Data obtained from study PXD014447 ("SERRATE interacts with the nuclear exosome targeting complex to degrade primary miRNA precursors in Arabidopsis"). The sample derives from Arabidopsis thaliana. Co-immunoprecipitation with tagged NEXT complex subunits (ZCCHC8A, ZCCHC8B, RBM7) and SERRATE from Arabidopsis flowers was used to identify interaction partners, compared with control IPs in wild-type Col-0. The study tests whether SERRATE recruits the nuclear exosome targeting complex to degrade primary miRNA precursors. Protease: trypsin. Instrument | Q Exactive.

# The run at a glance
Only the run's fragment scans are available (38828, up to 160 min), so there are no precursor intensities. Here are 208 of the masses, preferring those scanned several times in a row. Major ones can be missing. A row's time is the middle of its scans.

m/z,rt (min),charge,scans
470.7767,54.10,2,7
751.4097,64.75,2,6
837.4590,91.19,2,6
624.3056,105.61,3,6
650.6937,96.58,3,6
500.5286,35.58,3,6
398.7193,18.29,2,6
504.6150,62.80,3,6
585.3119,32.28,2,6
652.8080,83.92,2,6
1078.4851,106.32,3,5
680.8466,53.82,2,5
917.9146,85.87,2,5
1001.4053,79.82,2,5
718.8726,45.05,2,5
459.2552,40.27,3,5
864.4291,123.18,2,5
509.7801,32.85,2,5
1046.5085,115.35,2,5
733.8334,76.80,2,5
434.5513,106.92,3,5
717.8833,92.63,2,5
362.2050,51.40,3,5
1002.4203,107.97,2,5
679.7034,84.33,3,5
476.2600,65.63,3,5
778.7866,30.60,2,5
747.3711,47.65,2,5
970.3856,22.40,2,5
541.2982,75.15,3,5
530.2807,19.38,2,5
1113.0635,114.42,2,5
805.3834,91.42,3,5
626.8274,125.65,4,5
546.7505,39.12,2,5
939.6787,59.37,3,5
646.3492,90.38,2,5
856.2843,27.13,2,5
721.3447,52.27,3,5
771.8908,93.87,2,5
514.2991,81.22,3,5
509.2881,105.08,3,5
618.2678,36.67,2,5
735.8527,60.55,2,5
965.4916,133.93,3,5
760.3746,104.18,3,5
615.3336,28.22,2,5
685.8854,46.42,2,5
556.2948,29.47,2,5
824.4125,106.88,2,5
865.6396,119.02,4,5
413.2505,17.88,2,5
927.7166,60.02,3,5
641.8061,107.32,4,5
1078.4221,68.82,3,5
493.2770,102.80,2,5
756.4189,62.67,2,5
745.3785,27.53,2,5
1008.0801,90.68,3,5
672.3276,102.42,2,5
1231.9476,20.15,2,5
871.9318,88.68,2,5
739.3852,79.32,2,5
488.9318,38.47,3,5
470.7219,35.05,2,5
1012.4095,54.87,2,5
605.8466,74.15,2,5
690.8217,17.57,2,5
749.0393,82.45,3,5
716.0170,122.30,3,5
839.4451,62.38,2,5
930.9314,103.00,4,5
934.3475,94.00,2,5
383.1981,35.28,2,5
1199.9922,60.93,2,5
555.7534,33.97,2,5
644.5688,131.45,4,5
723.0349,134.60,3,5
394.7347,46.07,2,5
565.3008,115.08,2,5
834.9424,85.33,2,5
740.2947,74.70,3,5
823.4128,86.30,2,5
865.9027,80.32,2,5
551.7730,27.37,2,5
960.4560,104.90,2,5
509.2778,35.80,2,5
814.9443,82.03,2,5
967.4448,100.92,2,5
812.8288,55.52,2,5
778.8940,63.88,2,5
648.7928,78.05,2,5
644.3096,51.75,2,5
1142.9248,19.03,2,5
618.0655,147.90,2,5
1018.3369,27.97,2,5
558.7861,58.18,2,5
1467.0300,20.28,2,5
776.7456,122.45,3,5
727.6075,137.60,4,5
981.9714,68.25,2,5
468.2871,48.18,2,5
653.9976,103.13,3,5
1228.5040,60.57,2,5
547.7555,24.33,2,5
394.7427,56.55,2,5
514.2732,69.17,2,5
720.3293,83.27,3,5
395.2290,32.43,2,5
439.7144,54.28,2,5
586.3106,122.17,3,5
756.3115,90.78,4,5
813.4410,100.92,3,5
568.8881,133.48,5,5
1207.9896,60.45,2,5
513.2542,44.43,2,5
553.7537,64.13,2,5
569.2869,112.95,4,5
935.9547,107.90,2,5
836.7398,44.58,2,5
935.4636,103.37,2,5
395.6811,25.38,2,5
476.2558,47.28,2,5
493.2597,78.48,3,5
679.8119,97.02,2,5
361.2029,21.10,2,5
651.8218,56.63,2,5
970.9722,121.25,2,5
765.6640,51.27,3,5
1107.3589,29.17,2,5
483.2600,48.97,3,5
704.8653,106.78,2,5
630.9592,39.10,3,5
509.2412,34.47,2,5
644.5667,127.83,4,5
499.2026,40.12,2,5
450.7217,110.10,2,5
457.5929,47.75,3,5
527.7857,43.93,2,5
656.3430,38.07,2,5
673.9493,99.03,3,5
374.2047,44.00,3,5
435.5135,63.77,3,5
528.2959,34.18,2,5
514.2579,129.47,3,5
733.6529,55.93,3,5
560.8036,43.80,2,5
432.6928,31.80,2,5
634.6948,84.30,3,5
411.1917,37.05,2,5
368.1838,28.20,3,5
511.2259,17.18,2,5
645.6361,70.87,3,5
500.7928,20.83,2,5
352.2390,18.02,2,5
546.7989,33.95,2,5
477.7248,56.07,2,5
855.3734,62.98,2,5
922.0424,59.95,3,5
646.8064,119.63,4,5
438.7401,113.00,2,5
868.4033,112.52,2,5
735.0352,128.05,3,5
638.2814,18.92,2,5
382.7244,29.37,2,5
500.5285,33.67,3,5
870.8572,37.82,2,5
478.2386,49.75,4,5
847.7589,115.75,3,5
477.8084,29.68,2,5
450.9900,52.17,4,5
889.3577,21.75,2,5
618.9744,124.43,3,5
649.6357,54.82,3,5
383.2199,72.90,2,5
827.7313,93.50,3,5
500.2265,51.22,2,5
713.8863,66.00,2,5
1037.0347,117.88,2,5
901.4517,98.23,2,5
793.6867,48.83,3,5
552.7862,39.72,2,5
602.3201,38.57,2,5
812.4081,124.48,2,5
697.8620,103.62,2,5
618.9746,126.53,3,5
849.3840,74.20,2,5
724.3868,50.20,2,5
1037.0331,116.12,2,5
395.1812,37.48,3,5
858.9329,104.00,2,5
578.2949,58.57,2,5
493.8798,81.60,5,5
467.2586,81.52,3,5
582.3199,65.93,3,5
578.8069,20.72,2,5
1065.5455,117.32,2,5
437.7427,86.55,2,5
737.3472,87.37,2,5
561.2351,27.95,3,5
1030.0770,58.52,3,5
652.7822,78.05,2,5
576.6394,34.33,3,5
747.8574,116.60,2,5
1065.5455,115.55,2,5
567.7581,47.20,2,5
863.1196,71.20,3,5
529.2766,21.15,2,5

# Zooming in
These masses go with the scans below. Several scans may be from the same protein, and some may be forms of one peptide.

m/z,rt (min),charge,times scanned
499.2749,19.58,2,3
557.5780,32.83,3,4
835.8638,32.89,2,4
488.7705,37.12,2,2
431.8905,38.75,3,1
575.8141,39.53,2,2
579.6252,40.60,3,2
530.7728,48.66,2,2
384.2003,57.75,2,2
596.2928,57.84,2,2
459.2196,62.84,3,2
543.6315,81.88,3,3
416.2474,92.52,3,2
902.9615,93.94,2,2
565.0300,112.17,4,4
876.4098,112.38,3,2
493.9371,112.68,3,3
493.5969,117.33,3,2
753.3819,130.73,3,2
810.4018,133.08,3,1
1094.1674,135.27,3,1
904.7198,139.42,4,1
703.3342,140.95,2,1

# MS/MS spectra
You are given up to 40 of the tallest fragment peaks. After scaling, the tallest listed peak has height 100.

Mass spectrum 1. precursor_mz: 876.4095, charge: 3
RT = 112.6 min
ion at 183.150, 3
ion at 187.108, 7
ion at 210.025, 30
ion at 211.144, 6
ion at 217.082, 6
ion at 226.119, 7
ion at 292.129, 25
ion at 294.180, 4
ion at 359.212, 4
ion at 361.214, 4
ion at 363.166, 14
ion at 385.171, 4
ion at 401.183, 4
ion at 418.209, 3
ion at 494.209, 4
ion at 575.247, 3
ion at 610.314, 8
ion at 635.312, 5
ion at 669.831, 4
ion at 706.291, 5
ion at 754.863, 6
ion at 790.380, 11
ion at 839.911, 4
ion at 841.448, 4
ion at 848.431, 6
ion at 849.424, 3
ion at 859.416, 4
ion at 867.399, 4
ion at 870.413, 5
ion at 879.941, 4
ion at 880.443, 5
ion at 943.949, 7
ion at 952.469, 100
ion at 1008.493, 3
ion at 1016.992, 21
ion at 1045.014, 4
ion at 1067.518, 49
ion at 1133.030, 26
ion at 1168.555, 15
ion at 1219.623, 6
Ions assigned: y10 at 1219.623, y10²⁺ at 610.314, y13²⁺ +SSD at 754.863, y14²⁺ +A at 790.380, y15²⁺ +V at 839.911, y17²⁺ +PQ at 952.469, y18²⁺ +E at 1016.992, y19²⁺ +T at 1067.518, y20²⁺ +M at 1133.030, y21²⁺ +A at 1168.555, b3 +SGF at 292.129, b4 +A at 363.166, b5 +M at 494.209, y17-NH3²⁺ at 943.949, b7-H2O at 706.291, precursor-H2O³⁺ at 870.413, int PQ at 226.119
Candidate peptides:
#1 SGFAMTEPQVASSDATNIEC(+57.02)SIRR, probability 90%

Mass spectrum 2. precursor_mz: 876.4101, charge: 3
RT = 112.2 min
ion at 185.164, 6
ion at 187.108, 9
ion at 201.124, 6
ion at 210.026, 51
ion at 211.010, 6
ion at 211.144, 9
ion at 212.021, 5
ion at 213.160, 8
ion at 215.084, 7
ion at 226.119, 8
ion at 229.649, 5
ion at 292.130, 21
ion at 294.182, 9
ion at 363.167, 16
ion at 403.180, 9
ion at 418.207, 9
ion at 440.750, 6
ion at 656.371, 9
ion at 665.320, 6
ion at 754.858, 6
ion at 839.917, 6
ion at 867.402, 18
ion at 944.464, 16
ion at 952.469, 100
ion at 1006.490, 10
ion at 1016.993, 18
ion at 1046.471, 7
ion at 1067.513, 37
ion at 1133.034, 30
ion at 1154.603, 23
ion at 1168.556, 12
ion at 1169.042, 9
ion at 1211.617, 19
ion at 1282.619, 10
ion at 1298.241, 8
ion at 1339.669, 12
Same precursor as scan 1 and at about the same time. The peaks in common include scan 1's b4, y13²⁺, y15²⁺, y17²⁺, y18²⁺, y19²⁺, y20²⁺ and y21²⁺.
Ions assigned: y13²⁺ at 754.858, y15²⁺ +VA at 839.917, y17²⁺ +PQ at 952.469, y18²⁺ +E at 1016.993, y19²⁺ +T at 1067.513, y20²⁺ +M at 1133.034, y21²⁺ +A at 1168.556, b3 +SGF at 292.130, b4 +A at 363.167, int SI at 201.124, int PQ at 226.119
Candidate peptides:
#1 SGFAMTEPQVASSDATNIEC(+57.02)SIRR, probability 90%

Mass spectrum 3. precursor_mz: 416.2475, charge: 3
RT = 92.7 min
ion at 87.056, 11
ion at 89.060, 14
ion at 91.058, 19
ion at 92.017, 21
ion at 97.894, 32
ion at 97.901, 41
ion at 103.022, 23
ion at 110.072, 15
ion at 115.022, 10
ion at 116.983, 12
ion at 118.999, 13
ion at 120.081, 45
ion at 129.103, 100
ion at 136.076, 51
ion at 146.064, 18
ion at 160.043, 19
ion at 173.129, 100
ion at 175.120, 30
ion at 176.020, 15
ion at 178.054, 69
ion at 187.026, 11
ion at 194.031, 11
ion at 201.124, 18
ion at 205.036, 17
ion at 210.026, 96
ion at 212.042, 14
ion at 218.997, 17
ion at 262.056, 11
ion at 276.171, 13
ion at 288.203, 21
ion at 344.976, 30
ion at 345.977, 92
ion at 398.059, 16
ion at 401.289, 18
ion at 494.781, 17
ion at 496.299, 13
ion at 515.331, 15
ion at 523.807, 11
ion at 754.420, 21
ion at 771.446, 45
Ions assigned: y1 +R at 175.120, y2 +L at 288.203, y3 +I at 401.289, y4 +N at 515.331, y8 at 771.446, y10²⁺ +FK at 523.807, b2 +SL at 201.124, y8-NH3 at 754.420, a2 at 173.129, N immonium at 87.056, F immonium at 120.081
Candidate peptides:
#1 SLFKGAGANILR, probability 99%

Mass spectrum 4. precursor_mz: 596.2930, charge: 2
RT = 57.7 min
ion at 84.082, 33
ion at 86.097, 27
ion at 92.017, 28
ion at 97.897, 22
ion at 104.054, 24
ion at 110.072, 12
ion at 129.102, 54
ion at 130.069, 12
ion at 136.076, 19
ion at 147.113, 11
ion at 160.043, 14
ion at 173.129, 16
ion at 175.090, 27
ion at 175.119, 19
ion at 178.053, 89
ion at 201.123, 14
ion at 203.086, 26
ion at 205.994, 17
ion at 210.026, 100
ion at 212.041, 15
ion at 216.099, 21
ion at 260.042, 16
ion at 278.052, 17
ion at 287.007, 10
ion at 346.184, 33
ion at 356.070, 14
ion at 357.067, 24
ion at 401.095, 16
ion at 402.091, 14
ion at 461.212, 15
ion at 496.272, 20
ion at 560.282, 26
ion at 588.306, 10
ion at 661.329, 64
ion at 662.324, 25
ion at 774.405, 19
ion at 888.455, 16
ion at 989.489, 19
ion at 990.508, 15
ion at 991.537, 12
Ions assigned: y1 +R at 175.119, y3 +GN at 346.184, y4 +D at 461.212, y5 +V at 560.282, y6 +T at 661.329, y8 +NL at 888.455, b2 +MA at 203.086, a2 at 175.090, L/I immonium at 86.097, M immonium at 104.054
Candidate peptides:
#1 MATNLTVDGNR, probability 99%

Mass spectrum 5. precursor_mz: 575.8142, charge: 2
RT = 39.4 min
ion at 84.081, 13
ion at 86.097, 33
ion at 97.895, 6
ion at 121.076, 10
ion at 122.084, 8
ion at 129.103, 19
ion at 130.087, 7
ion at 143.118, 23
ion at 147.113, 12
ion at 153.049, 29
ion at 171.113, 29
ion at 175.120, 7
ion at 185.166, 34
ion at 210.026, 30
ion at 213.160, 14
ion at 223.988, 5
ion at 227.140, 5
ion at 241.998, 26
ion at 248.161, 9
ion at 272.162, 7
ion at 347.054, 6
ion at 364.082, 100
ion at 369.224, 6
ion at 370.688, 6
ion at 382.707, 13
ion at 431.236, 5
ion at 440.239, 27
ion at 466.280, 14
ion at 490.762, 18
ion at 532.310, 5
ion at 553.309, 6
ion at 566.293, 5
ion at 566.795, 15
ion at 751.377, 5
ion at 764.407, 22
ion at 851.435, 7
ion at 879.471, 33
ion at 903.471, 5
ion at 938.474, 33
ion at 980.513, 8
Ions assigned: y1 +R at 175.120, y3 +PP at 369.224, y4 +P at 466.280, y5 +S at 553.309, y7 +PN at 764.407, y7²⁺ at 382.707, y8 +S at 851.435, y9 +S at 938.474, b2 +LV at 213.160, b9 at 879.471, a2 at 185.166, L/I immonium at 86.097
Candidate peptides:
#1 LVSSPNSPPPR, probability 99%

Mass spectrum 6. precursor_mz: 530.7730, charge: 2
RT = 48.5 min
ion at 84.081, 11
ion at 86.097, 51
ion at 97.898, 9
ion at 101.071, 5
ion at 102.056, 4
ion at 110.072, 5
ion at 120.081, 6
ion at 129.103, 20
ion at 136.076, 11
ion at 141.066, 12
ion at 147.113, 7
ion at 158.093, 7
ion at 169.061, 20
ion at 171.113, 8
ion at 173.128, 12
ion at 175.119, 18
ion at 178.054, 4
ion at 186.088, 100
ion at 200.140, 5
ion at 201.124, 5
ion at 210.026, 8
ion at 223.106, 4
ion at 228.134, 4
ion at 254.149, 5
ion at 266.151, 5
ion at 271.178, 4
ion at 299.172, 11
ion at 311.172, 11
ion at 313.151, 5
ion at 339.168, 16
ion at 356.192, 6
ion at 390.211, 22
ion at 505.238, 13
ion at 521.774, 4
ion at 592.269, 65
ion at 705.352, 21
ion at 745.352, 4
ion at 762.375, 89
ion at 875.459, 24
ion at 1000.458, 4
Ions assigned: y1 +R at 175.119, y3 +SQ at 390.211, y4 +D at 505.238, y5 +S at 592.269, y6 +L at 705.352, y7 +G at 762.375, y8 +L at 875.459, b2 +AN at 186.088, b3 +L at 299.172, b4 +G at 356.192, y7-NH3 at 745.352, b2-NH3 at 169.061, b4-NH3 at 339.168, a2 at 158.093, a3 at 271.178, int LG at 171.113, int LS-CO at 173.128, int NL-CO at 200.140, int LS at 201.124, int NL at 228.134, L/I immonium at 86.097, Q immonium at 101.071
Candidate peptides:
#1 ANLGLSDSQR, probability 99%

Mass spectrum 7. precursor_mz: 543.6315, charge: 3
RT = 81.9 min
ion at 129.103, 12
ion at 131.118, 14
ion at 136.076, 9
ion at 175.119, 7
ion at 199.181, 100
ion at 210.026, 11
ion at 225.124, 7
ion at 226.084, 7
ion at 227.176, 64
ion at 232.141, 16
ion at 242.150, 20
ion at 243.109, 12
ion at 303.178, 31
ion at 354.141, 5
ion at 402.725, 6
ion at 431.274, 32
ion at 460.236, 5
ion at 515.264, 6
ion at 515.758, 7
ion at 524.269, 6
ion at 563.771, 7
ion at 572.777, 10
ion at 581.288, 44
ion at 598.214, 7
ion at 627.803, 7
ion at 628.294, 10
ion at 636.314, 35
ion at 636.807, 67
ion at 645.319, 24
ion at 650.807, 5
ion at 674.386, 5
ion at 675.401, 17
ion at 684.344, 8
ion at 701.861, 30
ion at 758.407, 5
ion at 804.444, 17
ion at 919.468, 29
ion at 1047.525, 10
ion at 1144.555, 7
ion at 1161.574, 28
Ions assigned: y1 +R at 175.119, y2 +G at 232.141, y3 +A at 303.178, y4 +K at 431.274, y6 +ML at 675.401, y7 +E at 804.444, y7²⁺ at 402.725, y8 +D at 919.468, y8²⁺ at 460.236, y9 +Q at 1047.525, y9²⁺ at 524.269, y10 +N at 1161.574, y10²⁺ at 581.288, y11²⁺ +Q at 645.319, y12²⁺ +I at 701.861, y13²⁺ +L at 758.407, b2 +LL at 227.176, y9-H2O²⁺ at 515.264, y9-NH3²⁺ at 515.758, y10-NH3 at 1144.555, y10-NH3²⁺ at 572.777, y11-H2O²⁺ at 636.314, y11-NH3²⁺ at 636.807, a2 at 199.181, int IQ at 242.150, int QN at 243.109
Candidate peptides:
#1 LLIQNQDEMLKAGR, probability 50%
#2 LLIQNQDEMIKAGR, probability 50%

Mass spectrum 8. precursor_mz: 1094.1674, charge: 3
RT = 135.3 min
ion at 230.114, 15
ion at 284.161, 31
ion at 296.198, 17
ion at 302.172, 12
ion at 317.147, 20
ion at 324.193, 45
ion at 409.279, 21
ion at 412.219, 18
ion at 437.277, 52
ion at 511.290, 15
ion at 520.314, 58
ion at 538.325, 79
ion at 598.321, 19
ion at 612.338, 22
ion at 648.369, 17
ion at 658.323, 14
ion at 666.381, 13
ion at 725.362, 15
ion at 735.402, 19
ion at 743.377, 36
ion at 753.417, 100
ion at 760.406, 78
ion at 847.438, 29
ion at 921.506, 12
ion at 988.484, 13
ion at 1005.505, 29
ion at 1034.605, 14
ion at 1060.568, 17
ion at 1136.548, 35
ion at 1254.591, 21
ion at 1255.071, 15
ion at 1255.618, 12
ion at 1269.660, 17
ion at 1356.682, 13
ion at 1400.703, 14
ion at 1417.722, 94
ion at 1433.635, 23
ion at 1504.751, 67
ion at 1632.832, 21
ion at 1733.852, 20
Ions assigned: y9 at 1060.568, y21²⁺ at 1254.591, y24²⁺ +DDQ at 1433.635, b3 +TTV at 302.172, b3-H2O at 284.161
Candidate peptides:
#1 TTVIDDQSDYYESESSTWLSAEEKELVR, probability 60%

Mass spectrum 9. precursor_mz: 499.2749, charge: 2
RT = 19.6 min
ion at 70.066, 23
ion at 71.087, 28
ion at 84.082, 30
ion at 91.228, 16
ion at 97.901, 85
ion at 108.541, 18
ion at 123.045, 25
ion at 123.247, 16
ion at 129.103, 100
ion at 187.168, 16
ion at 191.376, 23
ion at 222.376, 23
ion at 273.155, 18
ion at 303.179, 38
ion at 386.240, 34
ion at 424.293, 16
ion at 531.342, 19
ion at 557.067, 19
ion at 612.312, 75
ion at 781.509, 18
Ions assigned: y2 +QR at 303.179, y5 +PPD at 612.312, b3 +SGK at 273.155, b4 +L at 386.240, P immonium at 70.066, K-NH3 immonium at 84.082
Candidate peptides:
#1 SGKLPPDQR, probability 90%

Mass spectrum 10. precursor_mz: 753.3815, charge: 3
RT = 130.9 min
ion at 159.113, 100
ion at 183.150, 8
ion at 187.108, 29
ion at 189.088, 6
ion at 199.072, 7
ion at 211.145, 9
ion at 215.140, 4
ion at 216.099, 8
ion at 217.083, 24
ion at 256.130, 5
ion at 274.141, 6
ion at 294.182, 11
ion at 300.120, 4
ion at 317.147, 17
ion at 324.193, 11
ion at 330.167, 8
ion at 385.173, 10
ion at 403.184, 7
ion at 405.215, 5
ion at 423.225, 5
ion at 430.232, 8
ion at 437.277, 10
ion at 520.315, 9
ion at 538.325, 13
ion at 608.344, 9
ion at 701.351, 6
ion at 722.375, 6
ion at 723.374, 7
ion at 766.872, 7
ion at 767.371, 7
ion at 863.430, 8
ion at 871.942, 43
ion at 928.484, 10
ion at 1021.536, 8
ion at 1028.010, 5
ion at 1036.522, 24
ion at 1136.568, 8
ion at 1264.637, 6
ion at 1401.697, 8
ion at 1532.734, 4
Ions assigned: y2 +FK at 294.182, y3 +E at 423.225, y5 +GK at 608.344, y9 at 1136.568, y10 +Q at 1264.637, y11 +H at 1401.697, y11²⁺ at 701.351, y12 +M at 1532.734, y12²⁺ at 766.872, y14²⁺ +PI at 871.942, y15²⁺ +L at 928.484, y17²⁺ +SE at 1036.522, b2 +SV at 187.108, b3 +S at 274.141, b4 +E at 403.184, y3-H2O at 405.215, y14-NH3²⁺ at 863.430, y17-NH3²⁺ at 1028.010, b3-H2O at 256.130, b4-H2O at 385.173, a2 at 159.113, int LP-CO at 183.150, int SE-CO at 189.088, int SE-H2O at 199.072, int LP at 211.145, int SE at 217.083, int SEL at 330.167, y12²⁺ isotope at 767.371
Candidate peptides:
#1 SVSELPIMHQDWLNGKEFK, probability 99%

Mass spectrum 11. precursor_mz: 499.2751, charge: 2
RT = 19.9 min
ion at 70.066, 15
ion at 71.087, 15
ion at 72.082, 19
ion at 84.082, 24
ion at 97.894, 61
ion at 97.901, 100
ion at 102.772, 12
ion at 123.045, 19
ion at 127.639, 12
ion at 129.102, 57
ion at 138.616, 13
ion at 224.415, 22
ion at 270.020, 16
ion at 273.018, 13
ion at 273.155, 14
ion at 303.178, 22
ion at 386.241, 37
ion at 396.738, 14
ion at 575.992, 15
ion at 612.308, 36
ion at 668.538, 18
The same precursor as scan 9 and at about the same time. The peaks in common include scan 9's b3, b4, y2 and y5.
Ions assigned: y2 +QR at 303.178, y5 +PPD at 612.308, b3 +SGK at 273.155, b4 +L at 386.241, P immonium at 70.066, K-NH3 immonium at 84.082
Candidate peptides:
#1 SGKLPPDQR, probability 90%

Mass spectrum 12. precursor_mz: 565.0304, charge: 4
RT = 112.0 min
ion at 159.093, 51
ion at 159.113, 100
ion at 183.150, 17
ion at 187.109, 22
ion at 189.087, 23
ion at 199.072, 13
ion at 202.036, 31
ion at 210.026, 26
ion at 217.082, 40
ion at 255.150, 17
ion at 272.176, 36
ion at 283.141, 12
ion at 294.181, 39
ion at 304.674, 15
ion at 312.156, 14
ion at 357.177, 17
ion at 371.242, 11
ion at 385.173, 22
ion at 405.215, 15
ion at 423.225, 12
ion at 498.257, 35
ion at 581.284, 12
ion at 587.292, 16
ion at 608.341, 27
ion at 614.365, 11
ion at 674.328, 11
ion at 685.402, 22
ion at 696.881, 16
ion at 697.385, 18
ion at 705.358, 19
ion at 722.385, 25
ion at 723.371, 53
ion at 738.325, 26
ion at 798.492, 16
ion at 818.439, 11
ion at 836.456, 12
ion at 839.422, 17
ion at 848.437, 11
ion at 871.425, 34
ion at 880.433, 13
Ions assigned: y2 +FK at 294.181, y3 +E at 423.225, y5 +GK at 608.341, y5²⁺ at 304.674, y6 +N at 722.385, y14²⁺ at 871.425, y14³⁺ at 581.284, b2 +SV at 187.109, y3-H2O at 405.215, y6-NH3 at 705.358, y7-NH3 at 818.439, y14-CH4SO²⁺ at 839.422, b4-H2O at 385.173, b5-H2O at 498.257, a2 at 159.113, int SE-CO at 189.087, int SE-H2O at 199.072, int SE at 217.082, W immonium at 159.093
Candidate peptides:
#1 SVSELPIM(+15.99)HQ(-17.03)DWLNGKEFK, probability 15%
#2 SVSELPIM(+15.99)HQDWLN(-17.03)GKEFK, probability 10%

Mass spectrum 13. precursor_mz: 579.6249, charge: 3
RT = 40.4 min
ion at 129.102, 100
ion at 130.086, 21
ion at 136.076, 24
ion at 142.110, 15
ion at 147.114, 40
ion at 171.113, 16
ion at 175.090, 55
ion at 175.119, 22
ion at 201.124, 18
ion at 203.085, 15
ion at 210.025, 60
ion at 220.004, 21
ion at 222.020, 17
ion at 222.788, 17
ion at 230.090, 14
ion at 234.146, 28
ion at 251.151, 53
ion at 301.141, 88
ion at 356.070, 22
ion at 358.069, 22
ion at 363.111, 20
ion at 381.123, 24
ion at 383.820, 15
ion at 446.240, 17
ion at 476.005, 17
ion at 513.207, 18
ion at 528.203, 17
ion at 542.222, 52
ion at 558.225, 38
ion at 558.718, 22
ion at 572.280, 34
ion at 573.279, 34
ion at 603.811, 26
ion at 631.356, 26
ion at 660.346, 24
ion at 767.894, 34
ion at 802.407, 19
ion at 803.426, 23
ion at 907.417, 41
Ions assigned: y1 +K at 147.114, y2 +S at 234.146, y8²⁺ at 446.240, y11²⁺ +TVD at 603.811, y12²⁺ +L at 660.346, y14²⁺ +TN at 767.894, y15²⁺ +A at 803.426, b2 +MA at 203.085, y1-H2O at 129.102, y1-NH3 at 130.086, a2 at 175.090
Candidate peptides:
#1 MATNLTVDGNRSDKSK, probability 90%

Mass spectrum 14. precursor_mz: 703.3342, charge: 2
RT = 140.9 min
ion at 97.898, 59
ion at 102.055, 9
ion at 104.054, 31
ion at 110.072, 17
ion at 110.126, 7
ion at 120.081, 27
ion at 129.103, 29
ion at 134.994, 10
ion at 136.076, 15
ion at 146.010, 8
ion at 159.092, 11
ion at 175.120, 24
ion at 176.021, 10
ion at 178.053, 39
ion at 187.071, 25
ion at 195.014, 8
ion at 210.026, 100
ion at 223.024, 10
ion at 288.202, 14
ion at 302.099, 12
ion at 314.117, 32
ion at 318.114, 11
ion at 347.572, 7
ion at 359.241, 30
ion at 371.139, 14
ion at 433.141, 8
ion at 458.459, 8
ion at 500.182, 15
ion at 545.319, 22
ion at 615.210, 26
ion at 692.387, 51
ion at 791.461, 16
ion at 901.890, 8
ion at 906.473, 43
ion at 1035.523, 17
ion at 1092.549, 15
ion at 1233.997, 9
Ions assigned: y1 +R at 175.120, y2 +I at 288.202, y3 +A at 359.241, y4 +W at 545.319, y5 +F at 692.387, y6 +V at 791.461, y7 +D at 906.473, y8 +E at 1035.523, y9 +G at 1092.549, b3 +(-17.03)-QAM at 314.117, b4 +G at 371.139, b5 +E at 500.182, b6 +D at 615.210, int GE at 187.071, int GED at 302.099, int MGE at 318.114, int MGED at 433.141, E immonium at 102.055, M immonium at 104.054, F immonium at 120.081, W immonium at 159.092
Candidate peptides:
#1 (-17.03)-QAMGEDVFWAIR, probability 99%

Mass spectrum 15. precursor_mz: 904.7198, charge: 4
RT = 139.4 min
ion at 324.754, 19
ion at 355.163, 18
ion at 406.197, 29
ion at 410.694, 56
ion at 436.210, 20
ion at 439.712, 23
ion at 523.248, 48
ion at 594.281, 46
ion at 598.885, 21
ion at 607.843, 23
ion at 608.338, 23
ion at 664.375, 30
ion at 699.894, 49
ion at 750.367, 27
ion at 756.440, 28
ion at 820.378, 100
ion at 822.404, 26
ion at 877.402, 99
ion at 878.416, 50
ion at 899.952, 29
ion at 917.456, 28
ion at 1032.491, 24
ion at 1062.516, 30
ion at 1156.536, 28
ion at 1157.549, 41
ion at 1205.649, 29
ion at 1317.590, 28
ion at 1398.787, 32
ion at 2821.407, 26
Ions assigned: y4 at 436.210, y5 +S at 523.248, y6 +A at 594.281, y8 +PE at 820.378, y8²⁺ at 410.694, y9 +G at 877.402, b3 +YLE at 406.197, b10²⁺ at 607.843, b11²⁺ +L at 664.375, b12 +A at 1398.787, b12²⁺ at 699.894, b13²⁺ +I at 756.440, b21²⁺ at 1205.649, int AEGP at 355.163
Candidate peptides:
#1 YLELKPILDELAILEAEQKAEEAEGPEASSSSR, probability 90%

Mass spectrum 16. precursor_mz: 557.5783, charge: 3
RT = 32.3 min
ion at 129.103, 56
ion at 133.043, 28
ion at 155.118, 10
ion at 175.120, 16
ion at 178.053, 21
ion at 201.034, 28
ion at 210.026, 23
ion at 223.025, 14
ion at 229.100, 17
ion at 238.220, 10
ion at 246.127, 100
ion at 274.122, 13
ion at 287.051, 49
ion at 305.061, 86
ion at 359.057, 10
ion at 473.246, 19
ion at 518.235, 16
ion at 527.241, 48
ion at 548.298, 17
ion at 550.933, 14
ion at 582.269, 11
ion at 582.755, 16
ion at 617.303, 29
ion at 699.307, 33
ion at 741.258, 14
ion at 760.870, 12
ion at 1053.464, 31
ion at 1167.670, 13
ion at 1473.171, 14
Ions assigned: y1 +R at 175.120, y4 +PNS at 473.246, y6 +GS at 617.303, y10 at 1053.464, y10²⁺ at 527.241, y13²⁺ +DTQ at 699.307, b2 +C(+57.02)L at 274.122, y10-H2O²⁺ at 518.235, y11-H2O²⁺ at 582.269, y11-NH3²⁺ at 582.755, a1 at 133.043, a2 at 246.127
Candidate peptides:
#1 C(+57.02)LDTQPSDHGSPNSR, probability 90%

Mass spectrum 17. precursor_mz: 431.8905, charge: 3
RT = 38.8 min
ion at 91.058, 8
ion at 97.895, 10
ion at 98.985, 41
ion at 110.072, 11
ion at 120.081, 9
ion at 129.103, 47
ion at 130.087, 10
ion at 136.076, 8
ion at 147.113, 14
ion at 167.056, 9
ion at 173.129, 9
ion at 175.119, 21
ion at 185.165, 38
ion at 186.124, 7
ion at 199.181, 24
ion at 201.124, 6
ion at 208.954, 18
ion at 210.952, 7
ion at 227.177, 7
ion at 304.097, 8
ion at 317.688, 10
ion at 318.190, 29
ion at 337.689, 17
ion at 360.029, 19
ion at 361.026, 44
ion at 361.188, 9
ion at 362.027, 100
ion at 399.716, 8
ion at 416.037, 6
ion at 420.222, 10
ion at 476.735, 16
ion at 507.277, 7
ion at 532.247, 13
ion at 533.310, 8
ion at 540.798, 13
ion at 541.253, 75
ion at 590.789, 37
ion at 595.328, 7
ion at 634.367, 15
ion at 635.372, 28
Ions assigned: y1 +R at 175.119, y6²⁺ at 337.689, y8²⁺ +YD at 476.735, y9²⁺ +E at 541.253, y10²⁺ +V at 590.789, y9-H2O²⁺ at 532.247, a2 at 185.165, Y immonium at 136.076
Candidate peptides:
#1 LVEYDRNSAAR, probability 99%

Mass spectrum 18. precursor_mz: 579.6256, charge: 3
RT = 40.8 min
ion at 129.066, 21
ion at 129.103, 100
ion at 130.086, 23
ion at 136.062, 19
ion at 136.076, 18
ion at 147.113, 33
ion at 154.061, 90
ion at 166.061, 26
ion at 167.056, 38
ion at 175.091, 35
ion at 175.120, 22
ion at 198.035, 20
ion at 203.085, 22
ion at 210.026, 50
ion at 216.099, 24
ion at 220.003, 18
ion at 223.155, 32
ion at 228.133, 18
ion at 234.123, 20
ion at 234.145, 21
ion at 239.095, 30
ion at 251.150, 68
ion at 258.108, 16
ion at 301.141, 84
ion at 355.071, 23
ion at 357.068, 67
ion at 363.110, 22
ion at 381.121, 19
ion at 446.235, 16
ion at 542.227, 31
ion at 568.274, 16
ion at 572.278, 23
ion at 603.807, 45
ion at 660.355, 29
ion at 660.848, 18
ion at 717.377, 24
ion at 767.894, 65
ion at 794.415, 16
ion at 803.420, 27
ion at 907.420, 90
Same precursor as scan 13 and at about the same time. Recurring here: that scan's b2, y1, y2, y8²⁺, y11²⁺, y12²⁺, y14²⁺ and y15²⁺.
Ions assigned: y1 +K at 147.113, y2 +S at 234.145, y8²⁺ at 446.235, y11²⁺ +TVD at 603.807, y12²⁺ +L at 660.355, y13²⁺ +N at 717.377, y14²⁺ +T at 767.894, y15²⁺ +A at 803.420, b2 +MA at 203.085, y1-H2O at 129.103, y1-NH3 at 130.086, y15-H2O²⁺ at 794.415, a2 at 175.091
Candidate peptides:
#1 MATNLTVDGNRSDKSK, probability 99%

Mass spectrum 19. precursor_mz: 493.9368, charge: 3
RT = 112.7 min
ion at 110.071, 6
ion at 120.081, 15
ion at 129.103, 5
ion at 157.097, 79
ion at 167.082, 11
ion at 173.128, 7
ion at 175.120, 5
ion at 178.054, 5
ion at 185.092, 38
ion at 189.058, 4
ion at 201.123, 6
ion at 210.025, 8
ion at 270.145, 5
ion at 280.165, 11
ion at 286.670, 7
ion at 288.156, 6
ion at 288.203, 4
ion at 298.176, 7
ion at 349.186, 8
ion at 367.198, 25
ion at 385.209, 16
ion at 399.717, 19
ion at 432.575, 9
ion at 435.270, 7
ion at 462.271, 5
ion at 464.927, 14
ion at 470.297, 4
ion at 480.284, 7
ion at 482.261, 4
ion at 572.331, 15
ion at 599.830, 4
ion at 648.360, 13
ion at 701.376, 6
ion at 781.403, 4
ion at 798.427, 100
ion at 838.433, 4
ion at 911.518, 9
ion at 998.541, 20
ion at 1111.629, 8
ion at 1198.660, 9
Ions assigned: y1 +R at 175.120, y2 +L at 288.203, y3 +F at 435.270, y4 +H at 572.331, y4²⁺ at 286.670, y5 +E at 701.376, y6 +P at 798.427, y6²⁺ at 399.717, y7 +I at 911.518, y8 +S at 998.541, y9 +L at 1111.629, y10 +S at 1198.660, y10²⁺ at 599.830, y11²⁺ +P at 648.360, y11³⁺ at 432.575, y12³⁺ +P at 464.927, b2 +SP at 185.092, b5 +PSL at 482.261, y6-NH3 at 781.403, b2-H2O at 167.082, a2 at 157.097, int SL-CO at 173.128, int SL at 201.123, int SLS-H2O at 270.145, int PSL-H2O at 280.165, int SLS at 288.156, int PSL at 298.176, int PSLS at 385.209, H immonium at 110.071, F immonium at 120.081
Candidate peptides:
#1 SPPSLSIPEHFLR, probability 99%

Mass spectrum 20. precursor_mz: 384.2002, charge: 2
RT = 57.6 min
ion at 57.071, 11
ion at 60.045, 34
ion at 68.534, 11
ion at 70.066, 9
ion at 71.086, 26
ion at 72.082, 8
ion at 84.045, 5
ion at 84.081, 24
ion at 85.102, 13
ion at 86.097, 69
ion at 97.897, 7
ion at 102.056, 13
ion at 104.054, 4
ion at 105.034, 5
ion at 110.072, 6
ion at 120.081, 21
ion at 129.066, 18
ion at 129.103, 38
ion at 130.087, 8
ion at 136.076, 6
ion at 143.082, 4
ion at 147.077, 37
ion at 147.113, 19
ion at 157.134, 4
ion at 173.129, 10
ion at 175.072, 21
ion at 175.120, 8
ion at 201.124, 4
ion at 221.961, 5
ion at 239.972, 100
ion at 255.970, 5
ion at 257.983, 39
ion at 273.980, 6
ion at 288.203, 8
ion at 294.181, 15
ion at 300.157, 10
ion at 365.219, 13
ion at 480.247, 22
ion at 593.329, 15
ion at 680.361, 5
Ions assigned: y1 +K at 147.113, y2 +F at 294.181, y3 +A at 365.219, y4 +D at 480.247, y5 +L at 593.329, y6 +S at 680.361, b2 +SS at 175.072, y1-H2O at 129.103, y1-NH3 at 130.087, a1 at 60.045, a2 at 147.077, int SL-CO at 173.129, int SL at 201.124, int LDA at 300.157, K-NH3 immonium at 84.081, L/I immonium at 86.097, F immonium at 120.081
Candidate peptides:
#1 SSLDAFK, probability 95%

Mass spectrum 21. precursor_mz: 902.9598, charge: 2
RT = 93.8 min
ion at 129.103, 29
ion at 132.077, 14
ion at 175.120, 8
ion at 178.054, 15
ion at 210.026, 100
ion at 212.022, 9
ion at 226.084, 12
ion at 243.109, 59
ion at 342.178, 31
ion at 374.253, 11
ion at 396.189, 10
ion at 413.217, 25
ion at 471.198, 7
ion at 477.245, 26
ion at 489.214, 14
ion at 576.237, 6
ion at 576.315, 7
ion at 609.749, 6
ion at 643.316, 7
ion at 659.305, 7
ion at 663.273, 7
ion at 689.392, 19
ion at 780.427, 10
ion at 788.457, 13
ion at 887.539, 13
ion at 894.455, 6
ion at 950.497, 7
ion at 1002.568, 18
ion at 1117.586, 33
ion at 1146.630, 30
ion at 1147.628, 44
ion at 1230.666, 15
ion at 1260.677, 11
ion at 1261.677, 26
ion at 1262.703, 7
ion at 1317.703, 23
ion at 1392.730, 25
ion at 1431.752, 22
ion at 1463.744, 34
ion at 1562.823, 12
Ions assigned: y1 +R at 175.120, y5 at 477.245, y6 +V at 576.315, y7 +L at 689.392, y8 +V at 788.457, y9 +V at 887.539, y10 +D at 1002.568
Candidate peptides:
#1 M(+15.99)DKSSVHDVVLVGGSTR picked at isotope +2, probability 75%
#2 MDKSSVH(+15.99)DVVLVGGSTR picked at isotope +2, probability 10%
Further peaks fit a co-eluting peptide: NQVAMNPVNTVFDAKR, 2+, precursor 902.46. Ions: b2 at 243.109, b3 at 342.178, y3 at 374.253, b4 at 413.217, y10 at 1146.630, y11 at 1260.677

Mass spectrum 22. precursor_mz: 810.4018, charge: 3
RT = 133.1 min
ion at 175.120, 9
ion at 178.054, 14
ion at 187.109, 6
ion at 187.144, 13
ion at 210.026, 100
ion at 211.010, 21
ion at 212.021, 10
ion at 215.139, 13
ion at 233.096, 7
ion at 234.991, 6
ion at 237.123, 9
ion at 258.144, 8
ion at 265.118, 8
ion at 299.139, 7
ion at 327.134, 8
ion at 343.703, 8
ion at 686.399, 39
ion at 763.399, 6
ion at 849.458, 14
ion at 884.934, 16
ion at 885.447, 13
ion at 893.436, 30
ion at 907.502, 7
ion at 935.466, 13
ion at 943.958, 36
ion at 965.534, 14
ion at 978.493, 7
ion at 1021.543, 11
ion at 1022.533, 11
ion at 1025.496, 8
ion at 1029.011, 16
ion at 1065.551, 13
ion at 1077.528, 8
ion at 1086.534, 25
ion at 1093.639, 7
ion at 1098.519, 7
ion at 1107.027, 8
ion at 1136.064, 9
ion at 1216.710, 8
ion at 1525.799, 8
Ions assigned: y1 +R at 175.120, y9 at 965.534, y10 +K at 1093.639, y14 at 1525.799, y14²⁺ at 763.399, y16²⁺ +EM at 893.436, y17²⁺ +T at 943.958, y19²⁺ +GL at 1029.011, y20²⁺ +D at 1086.534, y21²⁺ +V at 1136.064, b3 +SAV at 258.144, y16-NH3²⁺ at 884.934, y17-NH3²⁺ at 935.466, y20-H2O²⁺ at 1077.528
Candidate peptides:
#1 SAVDGLTEMSESEKSGFISLVSR, probability 90%

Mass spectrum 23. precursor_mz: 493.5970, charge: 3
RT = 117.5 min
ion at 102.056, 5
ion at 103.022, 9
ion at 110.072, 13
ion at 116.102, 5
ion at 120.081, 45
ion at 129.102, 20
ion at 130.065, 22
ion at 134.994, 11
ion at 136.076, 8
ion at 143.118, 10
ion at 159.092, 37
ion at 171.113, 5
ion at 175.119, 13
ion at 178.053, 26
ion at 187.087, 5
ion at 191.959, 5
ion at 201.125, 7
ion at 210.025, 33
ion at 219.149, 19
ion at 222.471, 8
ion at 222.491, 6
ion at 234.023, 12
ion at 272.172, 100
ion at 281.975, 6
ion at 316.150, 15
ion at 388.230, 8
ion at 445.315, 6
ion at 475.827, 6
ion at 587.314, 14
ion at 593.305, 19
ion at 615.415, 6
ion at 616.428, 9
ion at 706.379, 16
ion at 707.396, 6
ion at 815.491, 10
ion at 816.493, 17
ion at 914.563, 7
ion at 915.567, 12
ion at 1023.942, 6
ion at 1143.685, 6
Ions assigned: y1 +R at 175.119, y2 +P at 272.172, y5 +SLD at 587.314, b2 +GI at 171.113, b6 at 593.305, a2 at 143.118, int SLD at 316.150, H immonium at 110.072, W immonium at 159.092
Candidate peptides:
#1 GIVHADLWSLDPR, probability 99%

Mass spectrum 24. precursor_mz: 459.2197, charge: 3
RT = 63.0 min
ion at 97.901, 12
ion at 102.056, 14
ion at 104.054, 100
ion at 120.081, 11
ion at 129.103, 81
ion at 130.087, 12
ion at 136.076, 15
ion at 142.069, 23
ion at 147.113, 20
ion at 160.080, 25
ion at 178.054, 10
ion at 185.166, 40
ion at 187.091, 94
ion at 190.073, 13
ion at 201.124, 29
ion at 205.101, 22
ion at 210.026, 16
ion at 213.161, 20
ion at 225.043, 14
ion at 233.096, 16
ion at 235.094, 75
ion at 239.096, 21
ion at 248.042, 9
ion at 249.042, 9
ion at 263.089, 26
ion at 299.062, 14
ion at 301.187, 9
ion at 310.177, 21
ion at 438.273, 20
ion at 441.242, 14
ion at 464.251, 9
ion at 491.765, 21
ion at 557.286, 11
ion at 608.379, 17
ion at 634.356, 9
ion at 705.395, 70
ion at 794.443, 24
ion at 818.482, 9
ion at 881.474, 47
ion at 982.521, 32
Ions assigned: y1 +K at 147.113, y2 +Y at 310.177, y3 +K at 438.273, y5 +AV at 608.379, y7 +GE at 794.443, y8 +S at 881.474, y8²⁺ at 441.242, y9 +T at 982.521, y9²⁺ at 491.765, y10²⁺ +M at 557.286, b2 +MM at 263.089, y1-H2O at 129.103, y1-NH3 at 130.087, a2 at 235.094, int MT-CO at 205.101, int MT at 233.096, E immonium at 102.056, M immonium at 104.054, Y immonium at 136.076
Candidate peptides:
#1 MMMTSGEAVKYK, probability 99%

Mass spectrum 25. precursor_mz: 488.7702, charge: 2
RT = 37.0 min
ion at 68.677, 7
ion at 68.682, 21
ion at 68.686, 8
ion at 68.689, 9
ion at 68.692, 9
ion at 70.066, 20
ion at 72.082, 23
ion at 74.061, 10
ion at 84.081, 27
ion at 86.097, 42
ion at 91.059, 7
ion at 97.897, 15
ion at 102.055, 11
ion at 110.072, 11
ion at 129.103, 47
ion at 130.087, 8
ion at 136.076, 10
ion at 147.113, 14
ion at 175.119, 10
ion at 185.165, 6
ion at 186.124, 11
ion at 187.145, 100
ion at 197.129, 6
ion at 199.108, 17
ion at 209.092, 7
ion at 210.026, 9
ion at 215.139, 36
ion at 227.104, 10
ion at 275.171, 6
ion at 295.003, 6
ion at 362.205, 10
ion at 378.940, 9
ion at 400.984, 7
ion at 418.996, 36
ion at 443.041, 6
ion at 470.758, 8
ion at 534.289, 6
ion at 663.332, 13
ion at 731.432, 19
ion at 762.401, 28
Ions assigned: y1 +K at 147.113, y3 +GA at 275.171, y4 +S at 362.205, y6 +TA at 534.289, y7 +E at 663.332, y8 +V at 762.401, b2 +TI at 215.139, y1-H2O at 129.103, y1-NH3 at 130.087, b2-H2O at 197.129, a1 at 74.061, a2 at 187.145, V immonium at 72.082, K-NH3 immonium at 84.081, L/I immonium at 86.097, E immonium at 102.055
Candidate peptides:
#1 TIVETASGAK, probability 99%

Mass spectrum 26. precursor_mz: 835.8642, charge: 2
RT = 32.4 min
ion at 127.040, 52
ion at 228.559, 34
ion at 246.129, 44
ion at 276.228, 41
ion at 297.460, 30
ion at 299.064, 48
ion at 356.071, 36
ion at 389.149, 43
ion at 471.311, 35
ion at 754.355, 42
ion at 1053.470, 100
Ions assigned: y7 at 754.355, y10 +PSD at 1053.470, b3 +C(+57.02)LD at 389.149, a2 at 246.129
Candidate peptides:
#1 C(+57.02)LDTQPSDHGSPNSR, probability 60%

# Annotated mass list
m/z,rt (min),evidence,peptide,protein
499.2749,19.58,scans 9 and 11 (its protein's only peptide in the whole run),SGKLPPDQR,Endoglucanase (A0A7G2DYX9) (or a close relative) (rests on one peptide)
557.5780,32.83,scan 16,C(+57.02)LDTQPSDHGSPNSR,At2g34810
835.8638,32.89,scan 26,C(+57.02)LDTQPSDHGSPNSR (uncertain),"At2g34810, if the peptide is right"
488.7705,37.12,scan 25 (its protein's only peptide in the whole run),TIVETASGAK,HVT1 (rests on one peptide)
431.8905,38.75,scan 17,LVEYDRNSAAR,F1P2.160
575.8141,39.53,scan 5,LVSSPNSPPPR,hypothetical protein (A0A7G2FJ54)
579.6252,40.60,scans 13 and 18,MATNLTVDGNRSDKSK,hypothetical protein (A0A7G2FJ54)
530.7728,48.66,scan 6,ANLGLSDSQR,hypothetical protein (A0A7G2FJ54)
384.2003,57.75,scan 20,SSLDAFK,AAC1
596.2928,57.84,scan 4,MATNLTVDGNR,hypothetical protein (A0A7G2FJ54)
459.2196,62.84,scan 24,MMMTSGEAVKYK,AAC1 (or a close relative)
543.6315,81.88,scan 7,LLIQNQDEMLKAGR (I or L uncertain),AAC1 (or a close relative)
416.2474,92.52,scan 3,SLFKGAGANILR,AAC1 (or a close relative)
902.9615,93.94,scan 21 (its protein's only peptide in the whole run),M(+15.99)DKSSVHDVVLVGGSTR picked at isotope +2 (site uncertain),HSP70-4 (rests on one peptide)
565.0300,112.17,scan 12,SVSELPIM(+15.99)HQ(-17.03)DWLNGKEFK (only a guess),-
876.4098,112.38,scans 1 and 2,SGFAMTEPQVASSDATNIEC(+57.02)SIRR,IBR3
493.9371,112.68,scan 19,SPPSLSIPEHFLR,At2g34810
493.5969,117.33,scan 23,GIVHADLWSLDPR,hypothetical protein (A0A7G2FJ54)
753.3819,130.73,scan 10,SVSELPIMHQDWLNGKEFK,-
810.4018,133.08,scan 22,SAVDGLTEMSESEKSGFISLVSR,UGP2
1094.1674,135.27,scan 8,TTVIDDQSDYYESESSTWLSAEEKELVR (uncertain),"F1P2.160, if the peptide is right"
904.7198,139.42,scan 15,YLELKPILDELAILEAEQKAEEAEGPEASSSSR,hypothetical protein (A0A7G2FJ54)
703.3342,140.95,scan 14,(-17.03)-QAMGEDVFWAIR,At2g34810

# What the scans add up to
- Scans 3, 7, 20 and 24: 4 peptides of ADP,ATP carrier protein 1, mitochondrial (AAC1, P31167). These scans cover residues 106-119, 314-332 and 342-353 of its 381 residues. 3 of the peptides could also come from a close relative.
- Scans 4, 5, 6, 13, 15, 18 and 23: 6 peptides of hypothetical protein (AT9943_LOCUS21802, A0A7G2FJ54). These scans cover residues 115-125, 267-279, 402-417, 535-544 and 590-622 of its 974 residues.
- Scans 14, 16 and 19: 3 peptides of Berberine bridge enzyme-like 16 (At2g34810, O64745). These scans cover residues 25-52 and 223-234 of its 540 residues. Scan 26 may belong here too.